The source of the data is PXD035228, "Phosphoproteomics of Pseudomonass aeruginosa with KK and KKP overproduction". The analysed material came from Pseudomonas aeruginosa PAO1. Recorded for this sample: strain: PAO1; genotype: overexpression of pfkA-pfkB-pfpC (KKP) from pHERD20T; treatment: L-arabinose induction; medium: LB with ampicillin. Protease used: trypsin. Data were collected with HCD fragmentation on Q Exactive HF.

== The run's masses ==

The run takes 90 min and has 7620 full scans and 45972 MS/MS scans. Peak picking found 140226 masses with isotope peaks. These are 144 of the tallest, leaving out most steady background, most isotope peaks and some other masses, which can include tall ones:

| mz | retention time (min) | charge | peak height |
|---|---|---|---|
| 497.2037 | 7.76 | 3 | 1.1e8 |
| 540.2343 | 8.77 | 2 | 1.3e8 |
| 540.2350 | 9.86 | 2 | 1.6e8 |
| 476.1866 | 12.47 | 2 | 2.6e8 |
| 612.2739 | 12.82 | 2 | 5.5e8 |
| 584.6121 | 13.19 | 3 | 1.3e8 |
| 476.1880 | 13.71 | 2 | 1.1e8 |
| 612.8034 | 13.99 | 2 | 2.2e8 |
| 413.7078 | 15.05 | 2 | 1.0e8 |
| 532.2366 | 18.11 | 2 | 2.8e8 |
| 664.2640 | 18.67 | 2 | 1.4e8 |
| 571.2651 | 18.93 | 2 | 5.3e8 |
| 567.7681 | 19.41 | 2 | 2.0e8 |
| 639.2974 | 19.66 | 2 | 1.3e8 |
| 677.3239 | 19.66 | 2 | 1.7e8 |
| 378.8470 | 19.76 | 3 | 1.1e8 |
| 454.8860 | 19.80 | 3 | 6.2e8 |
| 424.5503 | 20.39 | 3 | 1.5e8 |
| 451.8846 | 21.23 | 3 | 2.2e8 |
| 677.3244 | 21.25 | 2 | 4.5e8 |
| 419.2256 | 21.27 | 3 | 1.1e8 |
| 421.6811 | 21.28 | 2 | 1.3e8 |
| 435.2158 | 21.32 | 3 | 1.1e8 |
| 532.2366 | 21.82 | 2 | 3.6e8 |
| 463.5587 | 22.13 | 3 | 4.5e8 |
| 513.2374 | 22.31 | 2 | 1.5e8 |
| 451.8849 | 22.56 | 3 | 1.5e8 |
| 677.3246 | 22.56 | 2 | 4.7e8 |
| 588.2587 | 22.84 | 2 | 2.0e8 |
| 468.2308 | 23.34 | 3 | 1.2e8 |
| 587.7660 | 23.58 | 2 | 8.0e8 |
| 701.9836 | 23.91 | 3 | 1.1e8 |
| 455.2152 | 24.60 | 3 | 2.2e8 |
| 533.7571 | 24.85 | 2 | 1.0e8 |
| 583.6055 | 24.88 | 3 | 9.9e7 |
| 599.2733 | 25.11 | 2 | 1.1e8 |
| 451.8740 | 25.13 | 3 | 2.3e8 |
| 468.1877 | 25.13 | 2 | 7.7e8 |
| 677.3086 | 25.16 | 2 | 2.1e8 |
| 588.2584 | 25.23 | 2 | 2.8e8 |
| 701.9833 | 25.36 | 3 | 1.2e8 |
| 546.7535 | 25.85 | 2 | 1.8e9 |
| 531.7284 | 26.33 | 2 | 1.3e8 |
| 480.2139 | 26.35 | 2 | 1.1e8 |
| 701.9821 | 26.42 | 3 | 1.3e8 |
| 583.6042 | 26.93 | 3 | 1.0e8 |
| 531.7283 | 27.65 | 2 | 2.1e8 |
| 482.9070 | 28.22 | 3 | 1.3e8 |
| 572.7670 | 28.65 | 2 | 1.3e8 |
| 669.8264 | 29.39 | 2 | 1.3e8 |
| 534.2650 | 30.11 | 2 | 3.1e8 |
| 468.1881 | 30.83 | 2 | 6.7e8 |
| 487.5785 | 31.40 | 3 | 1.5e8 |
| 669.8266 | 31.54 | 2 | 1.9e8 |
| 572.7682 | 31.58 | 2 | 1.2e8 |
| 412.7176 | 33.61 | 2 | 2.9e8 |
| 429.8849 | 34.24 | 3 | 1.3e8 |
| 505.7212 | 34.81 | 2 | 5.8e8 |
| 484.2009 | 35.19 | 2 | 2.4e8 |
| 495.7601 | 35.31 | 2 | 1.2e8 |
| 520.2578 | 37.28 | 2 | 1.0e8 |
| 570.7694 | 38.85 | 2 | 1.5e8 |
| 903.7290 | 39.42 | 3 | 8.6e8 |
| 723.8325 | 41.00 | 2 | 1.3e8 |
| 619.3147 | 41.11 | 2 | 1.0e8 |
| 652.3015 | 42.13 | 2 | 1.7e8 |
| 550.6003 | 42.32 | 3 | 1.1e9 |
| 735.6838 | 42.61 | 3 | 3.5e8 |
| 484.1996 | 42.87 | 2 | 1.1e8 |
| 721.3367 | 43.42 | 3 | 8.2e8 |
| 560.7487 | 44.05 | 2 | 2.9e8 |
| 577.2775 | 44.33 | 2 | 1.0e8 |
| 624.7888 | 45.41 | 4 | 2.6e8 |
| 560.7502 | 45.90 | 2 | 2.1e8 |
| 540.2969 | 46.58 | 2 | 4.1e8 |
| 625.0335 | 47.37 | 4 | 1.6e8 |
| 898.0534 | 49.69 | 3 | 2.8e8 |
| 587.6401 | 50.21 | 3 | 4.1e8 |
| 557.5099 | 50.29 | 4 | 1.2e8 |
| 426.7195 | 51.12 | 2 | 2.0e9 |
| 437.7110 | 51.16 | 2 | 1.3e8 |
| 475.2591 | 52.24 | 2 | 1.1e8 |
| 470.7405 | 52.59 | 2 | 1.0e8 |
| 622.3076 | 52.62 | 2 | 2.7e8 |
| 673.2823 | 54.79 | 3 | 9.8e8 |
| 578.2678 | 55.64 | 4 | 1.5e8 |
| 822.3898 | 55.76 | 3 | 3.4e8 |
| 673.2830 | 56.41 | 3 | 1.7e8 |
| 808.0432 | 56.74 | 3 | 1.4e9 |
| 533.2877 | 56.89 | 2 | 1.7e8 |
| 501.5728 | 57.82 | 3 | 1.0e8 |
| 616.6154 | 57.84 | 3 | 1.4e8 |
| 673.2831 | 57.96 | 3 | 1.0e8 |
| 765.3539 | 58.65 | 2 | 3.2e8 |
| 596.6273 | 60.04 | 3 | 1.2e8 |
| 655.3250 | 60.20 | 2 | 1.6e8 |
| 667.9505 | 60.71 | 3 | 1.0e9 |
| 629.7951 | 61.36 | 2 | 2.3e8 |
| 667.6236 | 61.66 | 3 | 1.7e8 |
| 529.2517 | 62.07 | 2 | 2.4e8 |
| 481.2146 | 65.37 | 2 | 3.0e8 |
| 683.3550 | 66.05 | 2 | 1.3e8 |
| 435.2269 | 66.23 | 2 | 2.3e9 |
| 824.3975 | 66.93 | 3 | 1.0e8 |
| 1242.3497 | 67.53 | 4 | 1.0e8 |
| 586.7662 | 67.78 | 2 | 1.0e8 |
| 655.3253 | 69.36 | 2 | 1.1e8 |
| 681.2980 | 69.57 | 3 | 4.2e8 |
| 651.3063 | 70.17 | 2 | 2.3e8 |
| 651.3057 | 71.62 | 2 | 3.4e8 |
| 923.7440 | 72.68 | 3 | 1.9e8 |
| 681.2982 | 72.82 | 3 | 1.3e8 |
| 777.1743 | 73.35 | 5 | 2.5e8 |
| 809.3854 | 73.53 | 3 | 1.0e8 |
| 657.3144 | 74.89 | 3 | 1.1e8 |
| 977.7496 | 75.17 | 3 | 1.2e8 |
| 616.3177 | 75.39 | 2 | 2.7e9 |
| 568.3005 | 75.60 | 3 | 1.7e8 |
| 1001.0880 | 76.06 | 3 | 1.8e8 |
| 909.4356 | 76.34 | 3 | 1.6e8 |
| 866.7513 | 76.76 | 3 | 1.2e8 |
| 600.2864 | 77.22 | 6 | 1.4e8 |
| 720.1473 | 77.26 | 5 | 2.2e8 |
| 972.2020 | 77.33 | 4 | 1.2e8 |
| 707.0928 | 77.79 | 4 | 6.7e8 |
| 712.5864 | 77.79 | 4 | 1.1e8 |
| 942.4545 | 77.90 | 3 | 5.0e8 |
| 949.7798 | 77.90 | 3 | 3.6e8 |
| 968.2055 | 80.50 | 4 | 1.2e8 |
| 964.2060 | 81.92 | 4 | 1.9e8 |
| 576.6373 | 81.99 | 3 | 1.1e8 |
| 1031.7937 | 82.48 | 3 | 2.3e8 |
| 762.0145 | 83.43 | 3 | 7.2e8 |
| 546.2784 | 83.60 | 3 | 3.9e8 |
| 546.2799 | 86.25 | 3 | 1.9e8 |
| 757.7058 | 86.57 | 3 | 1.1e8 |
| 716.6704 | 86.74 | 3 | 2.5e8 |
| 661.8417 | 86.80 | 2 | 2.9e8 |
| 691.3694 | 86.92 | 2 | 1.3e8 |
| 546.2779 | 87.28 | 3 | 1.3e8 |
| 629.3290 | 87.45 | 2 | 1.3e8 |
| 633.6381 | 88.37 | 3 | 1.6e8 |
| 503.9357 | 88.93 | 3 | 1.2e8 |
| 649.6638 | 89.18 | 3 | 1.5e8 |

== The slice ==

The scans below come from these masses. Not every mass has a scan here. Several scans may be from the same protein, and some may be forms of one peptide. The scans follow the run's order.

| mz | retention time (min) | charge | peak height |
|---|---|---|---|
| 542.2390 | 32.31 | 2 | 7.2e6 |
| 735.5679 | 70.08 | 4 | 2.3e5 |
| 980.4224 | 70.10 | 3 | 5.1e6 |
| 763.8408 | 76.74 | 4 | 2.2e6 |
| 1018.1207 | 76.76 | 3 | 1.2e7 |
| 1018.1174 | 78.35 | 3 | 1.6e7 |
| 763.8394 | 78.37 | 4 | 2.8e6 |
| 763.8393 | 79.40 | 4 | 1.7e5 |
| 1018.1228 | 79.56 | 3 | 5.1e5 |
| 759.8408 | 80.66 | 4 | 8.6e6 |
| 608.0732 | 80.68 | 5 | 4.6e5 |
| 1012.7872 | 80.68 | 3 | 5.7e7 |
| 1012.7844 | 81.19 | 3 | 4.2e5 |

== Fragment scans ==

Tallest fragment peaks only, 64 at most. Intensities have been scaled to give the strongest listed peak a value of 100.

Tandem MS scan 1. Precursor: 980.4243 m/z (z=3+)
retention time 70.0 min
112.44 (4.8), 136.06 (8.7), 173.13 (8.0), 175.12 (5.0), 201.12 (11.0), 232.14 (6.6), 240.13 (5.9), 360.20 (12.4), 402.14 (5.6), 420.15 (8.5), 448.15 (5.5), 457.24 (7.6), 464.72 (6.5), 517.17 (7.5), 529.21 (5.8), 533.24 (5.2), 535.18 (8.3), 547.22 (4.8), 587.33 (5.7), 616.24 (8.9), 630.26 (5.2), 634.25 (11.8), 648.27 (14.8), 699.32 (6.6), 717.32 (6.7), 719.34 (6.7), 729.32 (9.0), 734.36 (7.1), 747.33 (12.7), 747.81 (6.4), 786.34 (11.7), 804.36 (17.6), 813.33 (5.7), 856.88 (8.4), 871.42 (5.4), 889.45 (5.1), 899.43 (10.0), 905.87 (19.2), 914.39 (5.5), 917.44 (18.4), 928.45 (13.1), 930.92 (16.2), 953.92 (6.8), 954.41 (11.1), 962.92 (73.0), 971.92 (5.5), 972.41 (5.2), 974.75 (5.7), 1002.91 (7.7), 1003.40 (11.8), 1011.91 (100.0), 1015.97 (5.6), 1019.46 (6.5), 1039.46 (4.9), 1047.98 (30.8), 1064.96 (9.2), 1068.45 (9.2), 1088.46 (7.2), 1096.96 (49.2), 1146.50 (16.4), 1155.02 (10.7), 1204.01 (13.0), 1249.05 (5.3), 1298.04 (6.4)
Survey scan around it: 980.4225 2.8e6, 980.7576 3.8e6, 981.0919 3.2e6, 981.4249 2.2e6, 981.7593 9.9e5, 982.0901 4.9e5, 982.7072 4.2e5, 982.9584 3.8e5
Rank 1: ISGSGMDVGLPDGQMGNS(+79.97)EVGHM(+15.99)NLGAGR 99%
From: 2,3-bisphosphoglycerate-independent phosphoglycerate mutase (gpmI, Q9HU53)
Peaks accounted for:
y19 2+ 1011.91
y19-H3PO4 2+ 962.92
y21 2+ 1096.96
y21-H3PO4 2+ 1047.98
y17 2+ 905.87
b10 917.44
b9 804.36
y22 2+ 1146.50
b7 648.27
y9 928.45
y23 2+ 1204.01
b8 747.33
y4 360.20
y19-NH3 2+ 1003.40
b9-H2O 786.34
b2 201.12
y23-H3PO4 2+ 1155.02
b10-H2O 899.43
y21-CH4SO 2+ 1064.96
y20 2+ 1068.45
b8-H2O 729.32
y17-H3PO4 2+ 856.88
a2 173.13
y19-H2O 2+ 1002.91
y21-NH3 2+ 1088.46
y7 734.36
a8 719.34
y2 232.14
y9 2+ 464.72
y20-H3PO4 2+ 1019.46
y25 2+ 1298.04
y14 2+ 747.81
b3-H2O 240.13
int. PDGQM 529.21
p-NH3 3+ 974.75
y15 2+ 813.33
y6 587.33
y18-H3PO4 2+ 914.39
y8 871.42
y25-H3PO4 2+ 1249.05
b7-H2O 630.26
b6 533.24
a10 889.45
y1 175.12

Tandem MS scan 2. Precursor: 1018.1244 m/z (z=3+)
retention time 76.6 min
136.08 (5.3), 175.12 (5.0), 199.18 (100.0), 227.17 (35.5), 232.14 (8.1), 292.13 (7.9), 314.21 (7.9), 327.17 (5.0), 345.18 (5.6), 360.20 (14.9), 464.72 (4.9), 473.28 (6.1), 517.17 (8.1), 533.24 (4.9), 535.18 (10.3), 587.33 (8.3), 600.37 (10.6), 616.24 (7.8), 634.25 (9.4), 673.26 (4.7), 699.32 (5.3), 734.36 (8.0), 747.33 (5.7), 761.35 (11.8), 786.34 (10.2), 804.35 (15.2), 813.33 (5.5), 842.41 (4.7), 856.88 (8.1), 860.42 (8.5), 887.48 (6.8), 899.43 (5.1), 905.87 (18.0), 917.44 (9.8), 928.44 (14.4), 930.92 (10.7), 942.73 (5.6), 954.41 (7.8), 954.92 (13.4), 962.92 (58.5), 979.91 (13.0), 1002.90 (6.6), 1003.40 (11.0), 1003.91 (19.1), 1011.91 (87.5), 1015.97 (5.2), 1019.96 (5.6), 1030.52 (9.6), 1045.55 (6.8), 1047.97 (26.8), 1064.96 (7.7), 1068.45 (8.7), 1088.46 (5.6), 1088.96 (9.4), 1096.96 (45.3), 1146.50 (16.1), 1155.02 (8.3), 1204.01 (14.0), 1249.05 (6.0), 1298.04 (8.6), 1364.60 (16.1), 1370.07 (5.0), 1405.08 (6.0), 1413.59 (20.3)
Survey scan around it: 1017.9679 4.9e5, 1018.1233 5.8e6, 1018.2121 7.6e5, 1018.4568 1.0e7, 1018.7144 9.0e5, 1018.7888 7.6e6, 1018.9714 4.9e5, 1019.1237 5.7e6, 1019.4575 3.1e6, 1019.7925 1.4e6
Compared with scan 1, this peptide measures about 113.10 Da heavier. Shared peaks include that scan's y15 2+, y17 2+, y19 2+, y20 2+, y21 2+, y22 2+, y23 2+ and y25 2+. Moved by the same mass: scan 1's b7 to 761.35 (b8 here), b8 to 860.42 (b9 here), b9 to 917.44 (b10 here), b10 to 1030.52 (b11 here).
Rank 1: LISGSGMDVGLPDGQMGNS(+79.97)EVGHM(+15.99)NLGAGR 99%
From: 2,3-bisphosphoglycerate-independent phosphoglycerate mutase (gpmI, Q9HU53)
Peaks accounted for:
a2 199.18
y19 2+ 1011.91
y19-H3PO4 2+ 962.92
y21 2+ 1096.96
b2 227.17
y21-H3PO4 2+ 1047.97
y28 2+ 1413.59
y19-NH3 2+ 13C 1003.91
y17 2+ 905.87
y28-H3PO4 2+ 1364.60
y22 2+ 1146.50
y4 360.20
y9 928.44
y23 2+ 1204.01
y19-CH4SO 2+ 979.91
b8 761.35
y19-NH3 2+ 1003.40
b10 917.44
b11 1030.52
y21-NH3 2+ 13C 1088.96
y20 2+ 1068.45
y25 2+ 1298.04
b9 860.42
y6 587.33
y23-H3PO4 2+ 1155.02
y2 232.14
y17-H3PO4 2+ 856.88
y7 734.36
b3 314.21
y21-CH4SO 2+ 1064.96
y19-H2O 2+ 1002.90
y5 473.28
y25-H3PO4 2+ 1249.05
y28-NH3 2+ 1405.08
int. ISGS 345.18
y21-NH3 2+ 1088.46
y28 3+ 942.73
y15 2+ 813.33
b10-H2O 899.43
y27 2+ 1370.07
y1 175.12
y9 2+ 464.72
b9-H2O 842.41

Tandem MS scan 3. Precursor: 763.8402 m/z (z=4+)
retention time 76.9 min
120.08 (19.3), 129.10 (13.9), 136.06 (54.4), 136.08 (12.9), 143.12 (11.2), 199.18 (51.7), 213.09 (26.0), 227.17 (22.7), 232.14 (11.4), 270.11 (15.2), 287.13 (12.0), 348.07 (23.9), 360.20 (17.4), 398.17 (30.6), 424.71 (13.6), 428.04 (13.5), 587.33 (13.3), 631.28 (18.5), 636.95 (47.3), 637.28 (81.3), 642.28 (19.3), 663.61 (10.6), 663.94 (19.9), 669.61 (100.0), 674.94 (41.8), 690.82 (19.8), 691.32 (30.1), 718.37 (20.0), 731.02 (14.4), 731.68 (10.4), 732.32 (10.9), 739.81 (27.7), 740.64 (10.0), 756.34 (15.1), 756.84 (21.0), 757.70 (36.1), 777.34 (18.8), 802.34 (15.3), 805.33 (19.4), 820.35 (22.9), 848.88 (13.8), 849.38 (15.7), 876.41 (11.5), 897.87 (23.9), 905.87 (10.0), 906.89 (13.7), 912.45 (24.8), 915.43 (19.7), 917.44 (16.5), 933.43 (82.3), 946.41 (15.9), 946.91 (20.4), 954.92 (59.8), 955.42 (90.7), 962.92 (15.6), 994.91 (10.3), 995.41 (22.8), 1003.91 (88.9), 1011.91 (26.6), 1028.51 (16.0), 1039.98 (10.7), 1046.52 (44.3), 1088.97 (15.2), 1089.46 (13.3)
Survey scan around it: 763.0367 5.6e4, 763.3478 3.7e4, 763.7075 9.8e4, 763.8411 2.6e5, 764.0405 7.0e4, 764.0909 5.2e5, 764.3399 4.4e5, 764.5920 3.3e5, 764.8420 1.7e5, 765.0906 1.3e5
The same neutral mass as scan 2, in a different charge state and at about the same time. A modification may sit on another residue here, which would move the fragments between the two sites. The peaks in common include that scan's b2, y2, y4 and y6.
Rank 1: LISGSGM(+15.99)DVGLPDGQMGNS(+79.97)EVGHMNLGAGR 90%
From: 2,3-bisphosphoglycerate-independent phosphoglycerate mutase (gpmI, Q9HU53)
Peaks accounted for:
y19 3+ 669.61
y19-H3PO4 2+ 13C 955.42
y19 2+ 1003.91
b10 933.43
y19-H3PO4 2+ 954.92
a2 199.18
b11 1046.52
int. PDGQ 398.17
y14-H3PO4 2+ 13C 691.32
y14 2+ 739.81
int. PD 213.09
y9 912.45
y17 2+ 897.87
y19-NH3 2+ 995.41
b2 227.17
y15-H3PO4 2+ 13C 756.84
y7 718.37
y14-H3PO4 2+ 690.82
b10-H2O 915.43
y15 2+ 805.33
b8 777.34
y4 360.20
b11-H2O 1028.51
y17-H3PO4 2+ 13C 849.38
int. PDG 270.11
y21 2+ 1088.97
y15-H3PO4 2+ 756.34
y17-H3PO4 2+ 848.88
y6 587.33
b9 876.41
y2 232.14
y21-H3PO4 2+ 1039.98
y19-H2O 2+ 994.91

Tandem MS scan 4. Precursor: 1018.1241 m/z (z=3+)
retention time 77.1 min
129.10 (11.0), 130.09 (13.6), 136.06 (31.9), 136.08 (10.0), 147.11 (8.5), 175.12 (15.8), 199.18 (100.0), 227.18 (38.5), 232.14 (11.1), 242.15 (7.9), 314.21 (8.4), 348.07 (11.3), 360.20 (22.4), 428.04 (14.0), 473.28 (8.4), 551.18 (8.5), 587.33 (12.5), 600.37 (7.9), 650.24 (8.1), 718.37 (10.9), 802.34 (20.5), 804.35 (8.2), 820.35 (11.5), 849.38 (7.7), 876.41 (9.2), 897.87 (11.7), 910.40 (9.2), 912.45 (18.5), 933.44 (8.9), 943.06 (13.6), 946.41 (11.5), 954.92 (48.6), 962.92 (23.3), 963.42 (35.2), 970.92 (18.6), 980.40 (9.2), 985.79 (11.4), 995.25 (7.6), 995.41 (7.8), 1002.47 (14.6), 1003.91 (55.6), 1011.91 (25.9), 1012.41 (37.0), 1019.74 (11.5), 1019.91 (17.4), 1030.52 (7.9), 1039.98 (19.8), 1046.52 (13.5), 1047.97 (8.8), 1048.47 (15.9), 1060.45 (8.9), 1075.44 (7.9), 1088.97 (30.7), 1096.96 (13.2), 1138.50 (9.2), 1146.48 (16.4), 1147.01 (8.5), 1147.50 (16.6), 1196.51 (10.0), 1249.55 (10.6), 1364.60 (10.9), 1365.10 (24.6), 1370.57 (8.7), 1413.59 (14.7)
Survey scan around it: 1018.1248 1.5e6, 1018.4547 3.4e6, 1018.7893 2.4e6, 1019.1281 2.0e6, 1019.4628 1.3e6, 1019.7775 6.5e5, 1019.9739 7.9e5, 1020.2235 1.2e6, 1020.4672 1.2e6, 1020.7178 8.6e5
The same precursor as scan 2. A modification may sit on another residue here, which would move the fragments between the two sites. The peaks in common include that scan's b2, b3, y1, y2, y4, y5, y6 and y28 2+.
Rank 1: LISGSGM(+15.99)DVGLPDGQMGNS(+79.97)EVGHMNLGAGR 99%
From: 2,3-bisphosphoglycerate-independent phosphoglycerate mutase (gpmI, Q9HU53)
Peaks accounted for:
a2 199.18
y19 2+ 1003.91
y19-H3PO4 2+ 954.92
b2 227.18
y21 2+ 1088.97
y28-H3PO4 2+ 13C 1365.10
y4 360.20
y21-H3PO4 2+ 1039.98
y9 912.45
y1 175.12
y28 2+ 1413.59
b11 1046.52
y6 587.33
y17 2+ 897.87
y2 232.14
y28-H3PO4 2+ 1364.60
y7 718.37
y22 2+ 1138.50
b9 876.41
y20 2+ 1060.45
b10 933.44
y5 473.28
b3 314.21
int. LGA 242.15
y19-NH3 2+ 995.41

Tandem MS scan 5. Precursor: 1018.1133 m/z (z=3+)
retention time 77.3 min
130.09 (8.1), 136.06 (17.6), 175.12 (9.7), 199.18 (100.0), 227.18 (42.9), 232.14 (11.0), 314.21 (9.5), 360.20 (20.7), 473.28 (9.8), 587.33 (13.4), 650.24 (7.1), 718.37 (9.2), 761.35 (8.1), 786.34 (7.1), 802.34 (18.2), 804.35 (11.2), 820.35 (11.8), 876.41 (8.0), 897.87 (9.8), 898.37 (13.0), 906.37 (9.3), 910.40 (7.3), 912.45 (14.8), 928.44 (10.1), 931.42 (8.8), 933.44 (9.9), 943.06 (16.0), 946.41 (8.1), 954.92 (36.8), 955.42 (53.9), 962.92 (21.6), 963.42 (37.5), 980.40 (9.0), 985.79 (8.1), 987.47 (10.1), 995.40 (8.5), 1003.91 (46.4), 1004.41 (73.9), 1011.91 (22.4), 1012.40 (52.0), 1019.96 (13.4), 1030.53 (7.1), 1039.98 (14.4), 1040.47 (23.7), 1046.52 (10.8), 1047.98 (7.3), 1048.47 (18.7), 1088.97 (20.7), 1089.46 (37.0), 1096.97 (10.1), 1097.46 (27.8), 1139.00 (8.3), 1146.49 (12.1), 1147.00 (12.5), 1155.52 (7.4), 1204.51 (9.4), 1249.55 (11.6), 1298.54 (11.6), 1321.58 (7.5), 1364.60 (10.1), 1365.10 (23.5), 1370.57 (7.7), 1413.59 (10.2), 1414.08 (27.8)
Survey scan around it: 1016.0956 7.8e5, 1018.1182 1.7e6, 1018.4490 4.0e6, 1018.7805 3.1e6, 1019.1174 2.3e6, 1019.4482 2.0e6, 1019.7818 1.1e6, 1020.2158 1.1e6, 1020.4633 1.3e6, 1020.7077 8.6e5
Same neutral mass as scan 3, at another charge and at about the same time. The peaks in common include that scan's y2, y4, y6, y7, y9, y17 2+, y19 2+ and y21 2+.
Rank 1: LISGSGM(+15.99)DVGLPDGQMGNS(+79.97)EVGHMNLGAGR 90%
From: 2,3-bisphosphoglycerate-independent phosphoglycerate mutase (gpmI, Q9HU53)
Peaks accounted for:
a2 199.18
y19 2+ 13C 1004.41
y19-H3PO4 2+ 13C 955.42
y19 2+ 1003.91
b2 227.18
y21 2+ 13C 1089.46
y19-H3PO4 2+ 954.92
y28 2+ 13C 1414.08
y21-H3PO4 2+ 13C 1040.47
y28-H3PO4 2+ 13C 1365.10
y4 360.20
y21 2+ 1088.97
y9 912.45
y21-H3PO4 2+ 1039.98
y6 587.33
y17 2+ 13C 898.37
y2 232.14
b11 1046.52
y28 2+ 1413.59
y28-H3PO4 2+ 1364.60
b10 933.44
y5 473.28
y17 2+ 897.87
y1 175.12
b3 314.21
y7 718.37
y19-NH3 2+ 995.40
b9 876.41

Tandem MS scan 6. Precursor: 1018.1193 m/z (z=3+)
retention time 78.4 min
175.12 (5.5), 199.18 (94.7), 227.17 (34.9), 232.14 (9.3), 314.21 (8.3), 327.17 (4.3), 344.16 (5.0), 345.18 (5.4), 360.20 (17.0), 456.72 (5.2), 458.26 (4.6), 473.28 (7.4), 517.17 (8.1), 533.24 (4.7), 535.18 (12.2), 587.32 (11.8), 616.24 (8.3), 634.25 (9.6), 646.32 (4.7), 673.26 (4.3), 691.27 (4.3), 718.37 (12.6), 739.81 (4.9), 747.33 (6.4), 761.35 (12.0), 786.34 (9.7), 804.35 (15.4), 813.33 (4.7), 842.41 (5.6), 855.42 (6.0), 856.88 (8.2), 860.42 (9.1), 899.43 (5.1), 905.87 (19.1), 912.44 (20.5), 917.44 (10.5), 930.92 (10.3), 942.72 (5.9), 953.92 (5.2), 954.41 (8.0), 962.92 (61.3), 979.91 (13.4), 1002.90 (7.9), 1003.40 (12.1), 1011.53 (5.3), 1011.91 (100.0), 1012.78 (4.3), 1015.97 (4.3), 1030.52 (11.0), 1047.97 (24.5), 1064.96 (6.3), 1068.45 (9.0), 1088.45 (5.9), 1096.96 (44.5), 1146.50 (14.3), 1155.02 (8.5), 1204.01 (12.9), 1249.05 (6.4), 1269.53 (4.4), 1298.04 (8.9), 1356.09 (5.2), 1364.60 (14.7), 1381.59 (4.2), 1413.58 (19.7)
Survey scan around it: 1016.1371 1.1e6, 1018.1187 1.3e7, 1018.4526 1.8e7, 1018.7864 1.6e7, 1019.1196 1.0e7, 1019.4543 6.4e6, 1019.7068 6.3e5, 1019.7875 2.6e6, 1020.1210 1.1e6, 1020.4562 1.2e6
The same neutral mass as scan 3, in a different charge state, but 2 min later. A modification may sit on another residue here, which would move the fragments between the two sites. Recurring here: scan 3's b2, y2, y4, y6, y7, y9 and y14 2+.
Rank 1: LISGSGMDVGLPDGQM(+15.99)GNS(+79.97)EVGHMNLGAGR 99%
From: 2,3-bisphosphoglycerate-independent phosphoglycerate mutase (gpmI, Q9HU53)
Peaks accounted for:
y19 2+ 1011.91
a2 199.18
y19-H3PO4 2+ 962.92
y21 2+ 1096.96
b2 227.17
y21-H3PO4 2+ 1047.97
y9 912.44
y28 2+ 1413.58
y17 2+ 905.87
y4 360.20
y28-H3PO4 2+ 1364.60
y22 2+ 1146.50
y19-CH4SO 2+ 979.91
y23 2+ 1204.01
y7 718.37
y19-NH3 2+ 1003.40
b8 761.35
y6 587.32
b11 1030.52
b10 917.44
y2 232.14
b9 860.42
y20 2+ 1068.45
y25 2+ 1298.04
y23-H3PO4 2+ 1155.02
b3 314.21
y17-H3PO4 2+ 856.88
y19-H2O 2+ 1002.90
y5 473.28
y25-H3PO4 2+ 1249.05
y21-CH4SO 2+ 1064.96
y8 855.42
y21-NH3 2+ 1088.45
y28 3+ 942.72
b9-H2O 842.41
y1 175.12
int. ISGS 345.18
y9 2+ 456.72
b10-H2O 899.43
y14 2+ 739.81
y15 2+ 813.33
b7 646.32
b5 458.26
y24 2+ 1269.53
y28-CH4SO 2+ 1381.59

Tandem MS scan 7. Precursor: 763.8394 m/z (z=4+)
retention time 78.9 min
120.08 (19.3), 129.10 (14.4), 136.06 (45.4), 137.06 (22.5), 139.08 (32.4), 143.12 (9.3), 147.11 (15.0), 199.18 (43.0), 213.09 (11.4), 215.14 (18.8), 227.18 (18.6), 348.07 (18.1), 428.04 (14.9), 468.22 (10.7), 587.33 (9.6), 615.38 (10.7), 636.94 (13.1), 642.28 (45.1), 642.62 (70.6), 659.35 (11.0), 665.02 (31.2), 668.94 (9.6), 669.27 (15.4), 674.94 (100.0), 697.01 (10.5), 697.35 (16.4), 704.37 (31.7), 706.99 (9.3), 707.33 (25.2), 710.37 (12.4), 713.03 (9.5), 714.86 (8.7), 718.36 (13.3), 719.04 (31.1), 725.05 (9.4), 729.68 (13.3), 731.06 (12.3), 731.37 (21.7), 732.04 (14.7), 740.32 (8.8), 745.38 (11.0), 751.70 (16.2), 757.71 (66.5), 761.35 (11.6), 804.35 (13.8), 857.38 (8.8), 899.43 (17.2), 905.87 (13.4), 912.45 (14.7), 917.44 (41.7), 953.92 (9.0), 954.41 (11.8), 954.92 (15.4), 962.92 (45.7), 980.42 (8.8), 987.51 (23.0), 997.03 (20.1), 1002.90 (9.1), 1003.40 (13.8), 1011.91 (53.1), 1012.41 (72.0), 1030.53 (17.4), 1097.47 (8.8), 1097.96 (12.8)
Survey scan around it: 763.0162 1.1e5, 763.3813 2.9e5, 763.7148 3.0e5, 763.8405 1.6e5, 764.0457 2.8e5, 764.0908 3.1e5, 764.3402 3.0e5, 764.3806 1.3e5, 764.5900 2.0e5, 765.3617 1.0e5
The same precursor as scan 3, but 2 min later. A modification may sit on another residue here, which would move the fragments between the two sites. Recurring here: that scan's b2, y6, y7 and y9.
Rank 1: LISGSGMDVGLPDGQM(+15.99)GNS(+79.97)EVGHMNLGAGR 90%
From: 2,3-bisphosphoglycerate-independent phosphoglycerate mutase (gpmI, Q9HU53)
Peaks accounted for:
y19 3+ 674.94
y19 2+ 13C 1012.41
y19 2+ 1011.91
y19-H3PO4 2+ 962.92
a2 199.18
b10 917.44
b2 227.18
b11 1030.53
b10-H2O 899.43
y9 912.45
y19-NH3 2+ 1003.40
y17 2+ 905.87
y7 718.36
b8 761.35
y6 587.33
y19-H2O 2+ 1002.90
y29 3+ 980.42

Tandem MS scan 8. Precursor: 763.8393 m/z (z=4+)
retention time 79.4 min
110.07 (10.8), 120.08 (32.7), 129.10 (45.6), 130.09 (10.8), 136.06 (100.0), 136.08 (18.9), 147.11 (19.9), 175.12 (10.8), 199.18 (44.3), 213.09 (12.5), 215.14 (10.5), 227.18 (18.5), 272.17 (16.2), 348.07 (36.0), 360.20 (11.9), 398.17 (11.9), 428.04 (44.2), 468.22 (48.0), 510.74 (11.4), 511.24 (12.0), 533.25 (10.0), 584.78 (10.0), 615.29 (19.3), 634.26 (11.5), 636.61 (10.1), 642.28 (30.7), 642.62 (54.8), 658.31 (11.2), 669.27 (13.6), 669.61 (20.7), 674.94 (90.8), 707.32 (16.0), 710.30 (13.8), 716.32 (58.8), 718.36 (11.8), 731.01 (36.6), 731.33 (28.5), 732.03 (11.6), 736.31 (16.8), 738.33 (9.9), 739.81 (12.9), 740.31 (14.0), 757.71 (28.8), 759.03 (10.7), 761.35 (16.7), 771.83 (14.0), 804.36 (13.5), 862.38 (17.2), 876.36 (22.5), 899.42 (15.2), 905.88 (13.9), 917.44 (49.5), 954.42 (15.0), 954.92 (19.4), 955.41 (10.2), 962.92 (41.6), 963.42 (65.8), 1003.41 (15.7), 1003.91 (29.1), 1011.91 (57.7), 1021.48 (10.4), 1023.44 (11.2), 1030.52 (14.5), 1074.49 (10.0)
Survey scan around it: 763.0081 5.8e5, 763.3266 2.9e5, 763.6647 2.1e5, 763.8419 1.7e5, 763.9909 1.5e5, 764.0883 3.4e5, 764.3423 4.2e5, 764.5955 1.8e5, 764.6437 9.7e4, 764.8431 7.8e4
The same precursor as scan 7. The peaks in common include that scan's b2, b8, b10, b11, y7, y17 2+, y19 2+ and y19 3+.
Rank 1: LISGSGMDVGLPDGQM(+15.99)GNS(+79.97)EVGHMNLGAGR 90%
From: 2,3-bisphosphoglycerate-independent phosphoglycerate mutase (gpmI, Q9HU53)
Peaks accounted for:
y19 3+ 674.94
y19-H3PO4 2+ 13C 963.42
y19 2+ 1011.91
b10 917.44
a2 199.18
y19-H3PO4 2+ 962.92
b2 227.18
b8 761.35
b10-H2O 899.42
b11 1030.52
y14 2+ 13C 740.31
y17 2+ 905.88
y14 2+ 739.81
y4 360.20
int. PDGQ 398.17
y7 718.36
y1 175.12
imm(H) 110.07

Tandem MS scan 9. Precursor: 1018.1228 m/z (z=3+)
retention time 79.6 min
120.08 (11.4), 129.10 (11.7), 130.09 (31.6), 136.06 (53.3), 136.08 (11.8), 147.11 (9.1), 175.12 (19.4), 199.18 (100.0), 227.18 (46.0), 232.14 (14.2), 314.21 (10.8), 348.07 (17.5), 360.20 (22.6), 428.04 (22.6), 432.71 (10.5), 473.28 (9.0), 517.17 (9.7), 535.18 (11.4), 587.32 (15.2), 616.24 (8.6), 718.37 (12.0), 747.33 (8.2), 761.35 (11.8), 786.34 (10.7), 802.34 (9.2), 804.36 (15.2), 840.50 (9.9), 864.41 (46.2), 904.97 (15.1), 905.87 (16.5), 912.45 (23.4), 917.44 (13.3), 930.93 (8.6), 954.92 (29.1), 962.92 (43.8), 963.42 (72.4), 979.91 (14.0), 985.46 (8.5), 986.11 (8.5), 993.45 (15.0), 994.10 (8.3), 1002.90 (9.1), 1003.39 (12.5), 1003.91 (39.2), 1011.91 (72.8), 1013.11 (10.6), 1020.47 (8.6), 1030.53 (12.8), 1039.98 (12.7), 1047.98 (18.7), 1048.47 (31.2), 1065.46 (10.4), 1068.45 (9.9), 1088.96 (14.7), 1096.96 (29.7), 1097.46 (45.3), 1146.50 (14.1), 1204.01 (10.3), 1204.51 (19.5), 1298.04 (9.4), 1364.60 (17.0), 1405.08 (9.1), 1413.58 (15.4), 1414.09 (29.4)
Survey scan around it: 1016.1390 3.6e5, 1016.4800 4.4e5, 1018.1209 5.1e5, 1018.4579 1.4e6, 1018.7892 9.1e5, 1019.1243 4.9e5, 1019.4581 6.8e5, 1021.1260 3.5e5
The same precursor as scan 4, but 2 min later. A modification may sit on another residue here, which would move the fragments between the two sites. Shared peaks include that scan's y1, y2, y4, y5, y6, y7, y9 and y28 2+.
Rank 1: LISGSGMDVGLPDGQM(+15.99)GNS(+79.97)EVGHMNLGAGR 99%
From: 2,3-bisphosphoglycerate-independent phosphoglycerate mutase (gpmI, Q9HU53)
Peaks accounted for:
a2 199.18
y19 2+ 1011.91
y19-H3PO4 2+ 13C 963.42
b2 227.18
y21 2+ 13C 1097.46
y19-H3PO4 2+ 962.92
y21-H3PO4 2+ 13C 1048.47
y21 2+ 1096.96
y28 2+ 13C 1414.09
y9 912.45
y4 360.20
y23 2+ 13C 1204.51
y1 175.12
y21-H3PO4 2+ 1047.98
y28-H3PO4 2+ 1364.60
y17 2+ 905.87
y28 2+ 1413.58
y6 587.32
y2 232.14
y22 2+ 1146.50
y19-CH4SO 2+ 979.91
b10 917.44
b11 1030.53
y19-NH3 2+ 1003.39
y7 718.37
b8 761.35
b3 314.21
y23 2+ 1204.01
y20 2+ 1068.45
y25 2+ 1298.04
y19-H2O 2+ 1002.90
y5 473.28
p-H3PO4 3+ 985.46

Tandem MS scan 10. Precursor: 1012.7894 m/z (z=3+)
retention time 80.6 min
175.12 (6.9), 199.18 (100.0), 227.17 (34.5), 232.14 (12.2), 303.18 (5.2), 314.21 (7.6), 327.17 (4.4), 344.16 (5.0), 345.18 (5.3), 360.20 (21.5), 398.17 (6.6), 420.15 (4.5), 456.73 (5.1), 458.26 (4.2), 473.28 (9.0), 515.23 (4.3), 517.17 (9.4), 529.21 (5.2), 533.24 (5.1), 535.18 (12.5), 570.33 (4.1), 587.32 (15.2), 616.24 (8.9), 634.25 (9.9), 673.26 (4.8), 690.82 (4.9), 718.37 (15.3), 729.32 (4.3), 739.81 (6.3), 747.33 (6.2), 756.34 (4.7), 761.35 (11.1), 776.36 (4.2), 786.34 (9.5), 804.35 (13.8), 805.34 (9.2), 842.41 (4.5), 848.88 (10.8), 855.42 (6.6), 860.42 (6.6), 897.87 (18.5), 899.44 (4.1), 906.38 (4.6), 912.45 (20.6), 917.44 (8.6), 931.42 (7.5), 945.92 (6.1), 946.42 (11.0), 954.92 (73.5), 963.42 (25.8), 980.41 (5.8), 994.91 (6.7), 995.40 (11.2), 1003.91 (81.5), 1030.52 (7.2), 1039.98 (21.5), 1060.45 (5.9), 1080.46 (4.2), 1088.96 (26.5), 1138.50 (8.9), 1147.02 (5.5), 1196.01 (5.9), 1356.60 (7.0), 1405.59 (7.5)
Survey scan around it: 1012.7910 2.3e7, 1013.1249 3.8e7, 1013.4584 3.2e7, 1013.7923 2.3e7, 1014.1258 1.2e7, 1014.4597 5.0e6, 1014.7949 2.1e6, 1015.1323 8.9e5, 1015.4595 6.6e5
Relative to scan 5, the neutral mass is about 15.97 Da lighter. Shared peaks include scan 5's y4, y5, y6, y7, y9, y17 2+, y19 2+ and y21 2+. Shifted by that mass, divided by the ion's charge: scan 5's y28 2+ to 1405.59.
Rank 1: LISGSGMDVGLPDGQMGNS(+79.97)EVGHMNLGAGR 99%
From: 2,3-bisphosphoglycerate-independent phosphoglycerate mutase (gpmI, Q9HU53)
Peaks accounted for:
a2 199.18
y19 2+ 1003.91
y19-H3PO4 2+ 954.92
b2 227.17
y21 2+ 1088.96
y4 360.20
y21-H3PO4 2+ 1039.98
y9 912.45
y17 2+ 897.87
y7 718.37
y6 587.32
y2 232.14
y19-NH3 2+ 995.40
b8 761.35
y17-H3PO4 2+ 848.88
y5 473.28
y22 2+ 1138.50
b10 917.44
b3 314.21
y28 2+ 1405.59
b11 1030.52
y28-H3PO4 2+ 1356.60
y1 175.12
y19-H2O 2+ 994.91
int. PDGQ 398.17
b9 860.42
y8 855.42
y14 2+ 739.81
y23 2+ 1196.01
y20 2+ 1060.45
y23-H3PO4 2+ 1147.02
int. ISGS 345.18
y3 303.18
int. PDGQM 529.21
y9 2+ 456.73
y14-H3PO4 2+ 690.82
y15-H3PO4 2+ 756.34
b9-H2O 842.41
y21-NH3 2+ 1080.46
b5 458.26

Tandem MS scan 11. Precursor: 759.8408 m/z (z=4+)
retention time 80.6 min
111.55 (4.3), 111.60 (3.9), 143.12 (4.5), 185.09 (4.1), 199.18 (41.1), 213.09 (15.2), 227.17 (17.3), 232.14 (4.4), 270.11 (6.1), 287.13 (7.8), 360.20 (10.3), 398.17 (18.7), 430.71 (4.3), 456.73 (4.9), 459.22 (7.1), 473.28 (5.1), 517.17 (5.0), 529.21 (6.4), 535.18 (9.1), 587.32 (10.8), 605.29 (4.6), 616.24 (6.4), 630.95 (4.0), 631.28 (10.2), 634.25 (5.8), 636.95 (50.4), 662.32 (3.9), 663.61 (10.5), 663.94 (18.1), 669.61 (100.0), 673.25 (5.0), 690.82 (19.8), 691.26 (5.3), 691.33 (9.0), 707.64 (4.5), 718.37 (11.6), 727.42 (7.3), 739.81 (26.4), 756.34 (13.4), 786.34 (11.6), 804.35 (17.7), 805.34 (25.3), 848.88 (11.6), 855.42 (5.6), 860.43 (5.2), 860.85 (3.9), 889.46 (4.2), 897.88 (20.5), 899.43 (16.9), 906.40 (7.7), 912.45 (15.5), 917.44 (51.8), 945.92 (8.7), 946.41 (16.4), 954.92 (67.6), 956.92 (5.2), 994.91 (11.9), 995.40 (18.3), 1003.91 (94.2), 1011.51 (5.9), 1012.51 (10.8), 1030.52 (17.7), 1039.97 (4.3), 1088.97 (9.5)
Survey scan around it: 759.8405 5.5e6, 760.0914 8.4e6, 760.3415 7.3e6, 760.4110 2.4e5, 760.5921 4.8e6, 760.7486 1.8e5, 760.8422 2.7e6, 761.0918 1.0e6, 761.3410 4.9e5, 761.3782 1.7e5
The same neutral mass as scan 10, at another charge and at about the same time. Recurring here: that scan's y7, y8, y9, y9 2+, y14 2+, y17 2+, y19 2+ and y21 2+.
Rank 1: LISGSGMDVGLPDGQMGNS(+79.97)EVGHMNLGAGR 99%
From: 2,3-bisphosphoglycerate-independent phosphoglycerate mutase (gpmI, Q9HU53)
Peaks accounted for:
y19 3+ 669.61
y19 2+ 1003.91
y19-H3PO4 2+ 954.92
b10 917.44
a2 199.18
y14 2+ 739.81
y15 2+ 805.34
y17 2+ 897.88
y14-H3PO4 2+ 690.82
int. PDGQ 398.17
y19-NH3 2+ 995.40
b11 1030.52
b2 227.17
b10-H2O 899.43
y9 912.45
int. PD 213.09
y15-H3PO4 2+ 756.34
y19-H2O 2+ 994.91
y7 718.37
y17-H3PO4 2+ 848.88
y6 587.32
b11-H2O 1012.51
y4 360.20
y21 2+ 1088.97
y18-H3PO4 2+ 906.40
int. PDGQM 529.21
int. PDG 270.11
y10 1011.51
y8 855.42
b9 860.43
y5 473.28
y9 2+ 456.73
y12-H3PO4 2+ 605.29
y2 232.14
y21-H3PO4 2+ 1039.97
int. PD-CO 185.09
y16-NH3 2+ 860.85
y13-H3PO4 2+ 662.32

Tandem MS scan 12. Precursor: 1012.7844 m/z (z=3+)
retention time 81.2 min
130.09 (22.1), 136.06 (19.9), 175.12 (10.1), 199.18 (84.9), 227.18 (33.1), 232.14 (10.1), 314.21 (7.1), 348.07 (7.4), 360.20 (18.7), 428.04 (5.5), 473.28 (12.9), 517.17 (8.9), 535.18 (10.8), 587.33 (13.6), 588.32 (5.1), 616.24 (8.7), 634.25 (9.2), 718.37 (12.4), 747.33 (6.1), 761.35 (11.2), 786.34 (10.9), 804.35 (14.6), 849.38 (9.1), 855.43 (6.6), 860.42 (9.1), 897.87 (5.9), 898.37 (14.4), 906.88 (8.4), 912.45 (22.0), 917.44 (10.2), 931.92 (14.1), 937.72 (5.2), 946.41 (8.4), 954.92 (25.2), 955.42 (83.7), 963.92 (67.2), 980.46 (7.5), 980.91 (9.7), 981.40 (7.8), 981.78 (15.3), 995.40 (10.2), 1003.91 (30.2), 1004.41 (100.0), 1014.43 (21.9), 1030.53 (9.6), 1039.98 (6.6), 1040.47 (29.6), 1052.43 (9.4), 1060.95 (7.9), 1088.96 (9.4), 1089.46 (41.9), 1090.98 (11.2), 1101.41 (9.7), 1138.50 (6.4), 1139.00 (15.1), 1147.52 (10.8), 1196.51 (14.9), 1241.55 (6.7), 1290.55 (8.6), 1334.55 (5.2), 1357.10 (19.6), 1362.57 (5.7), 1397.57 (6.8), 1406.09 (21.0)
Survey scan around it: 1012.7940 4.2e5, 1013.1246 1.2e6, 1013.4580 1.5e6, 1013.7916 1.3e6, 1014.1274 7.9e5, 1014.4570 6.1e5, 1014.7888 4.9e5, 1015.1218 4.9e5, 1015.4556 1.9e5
The same neutral mass as scan 11, at another charge. Recurring here: scan 11's y5, y6, y7, y8, y9, y17 2+, y19 2+ and y21 2+.
Rank 1: LISGSGMDVGLPDGQMGNS(+79.97)EVGHMNLGAGR 99%
From: 2,3-bisphosphoglycerate-independent phosphoglycerate mutase (gpmI, Q9HU53)
Peaks accounted for:
a2 199.18
b2 227.18
y19 2+ 1003.91
y19-H3PO4 2+ 954.92
y9 912.45
y4 360.20
y22 2+ 13C 1139.00
y6 587.33
y5 473.28
y7 718.37
b8 761.35
b10 917.44
y19-NH3 2+ 995.40
y1 175.12
y2 232.14
b11 1030.53
y21 2+ 1088.96
b9 860.42
b3 314.21
y21-H3PO4 2+ 1039.98
y8 855.43
y22 2+ 1138.50
y17 2+ 897.87

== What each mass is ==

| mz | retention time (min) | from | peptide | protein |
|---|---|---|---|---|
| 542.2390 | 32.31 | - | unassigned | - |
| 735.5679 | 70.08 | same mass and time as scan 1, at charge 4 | ISGSGMDVGLPDGQMGNS(+79.97)EVGHM(+15.99)NLGAGR | gpmI |
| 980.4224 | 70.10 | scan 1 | ISGSGMDVGLPDGQMGNS(+79.97)EVGHM(+15.99)NLGAGR | gpmI |
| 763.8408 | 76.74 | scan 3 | LISGSGM(+15.99)DVGLPDGQMGNS(+79.97)EVGHMNLGAGR | gpmI |
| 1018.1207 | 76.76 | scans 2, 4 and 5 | LISGSGMDVGLPDGQMGNS(+79.97)EVGHM(+15.99)NLGAGR | gpmI |
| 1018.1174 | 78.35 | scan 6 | LISGSGMDVGLPDGQM(+15.99)GNS(+79.97)EVGHMNLGAGR | gpmI |
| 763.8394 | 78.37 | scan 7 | LISGSGMDVGLPDGQM(+15.99)GNS(+79.97)EVGHMNLGAGR | gpmI |
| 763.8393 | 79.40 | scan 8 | LISGSGMDVGLPDGQM(+15.99)GNS(+79.97)EVGHMNLGAGR | gpmI |
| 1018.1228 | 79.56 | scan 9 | LISGSGMDVGLPDGQM(+15.99)GNS(+79.97)EVGHMNLGAGR | gpmI |
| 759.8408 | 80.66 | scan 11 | LISGSGMDVGLPDGQMGNS(+79.97)EVGHMNLGAGR | gpmI |
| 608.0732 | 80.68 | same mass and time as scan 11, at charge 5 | LISGSGMDVGLPDGQMGNS(+79.97)EVGHMNLGAGR | gpmI |
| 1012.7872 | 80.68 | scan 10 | LISGSGMDVGLPDGQMGNS(+79.97)EVGHMNLGAGR | gpmI |
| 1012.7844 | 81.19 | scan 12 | LISGSGMDVGLPDGQMGNS(+79.97)EVGHMNLGAGR | gpmI |

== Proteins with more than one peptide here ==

- Scans 1, 2, 3, 4, 5, 6, 7, 8, 9, 10, 11 and 12: 2 peptides of 2,3-bisphosphoglycerate-independent phosphoglycerate mutase (gpmI, Q9HU53). These scans cover residues 46-75 of its 515 residues.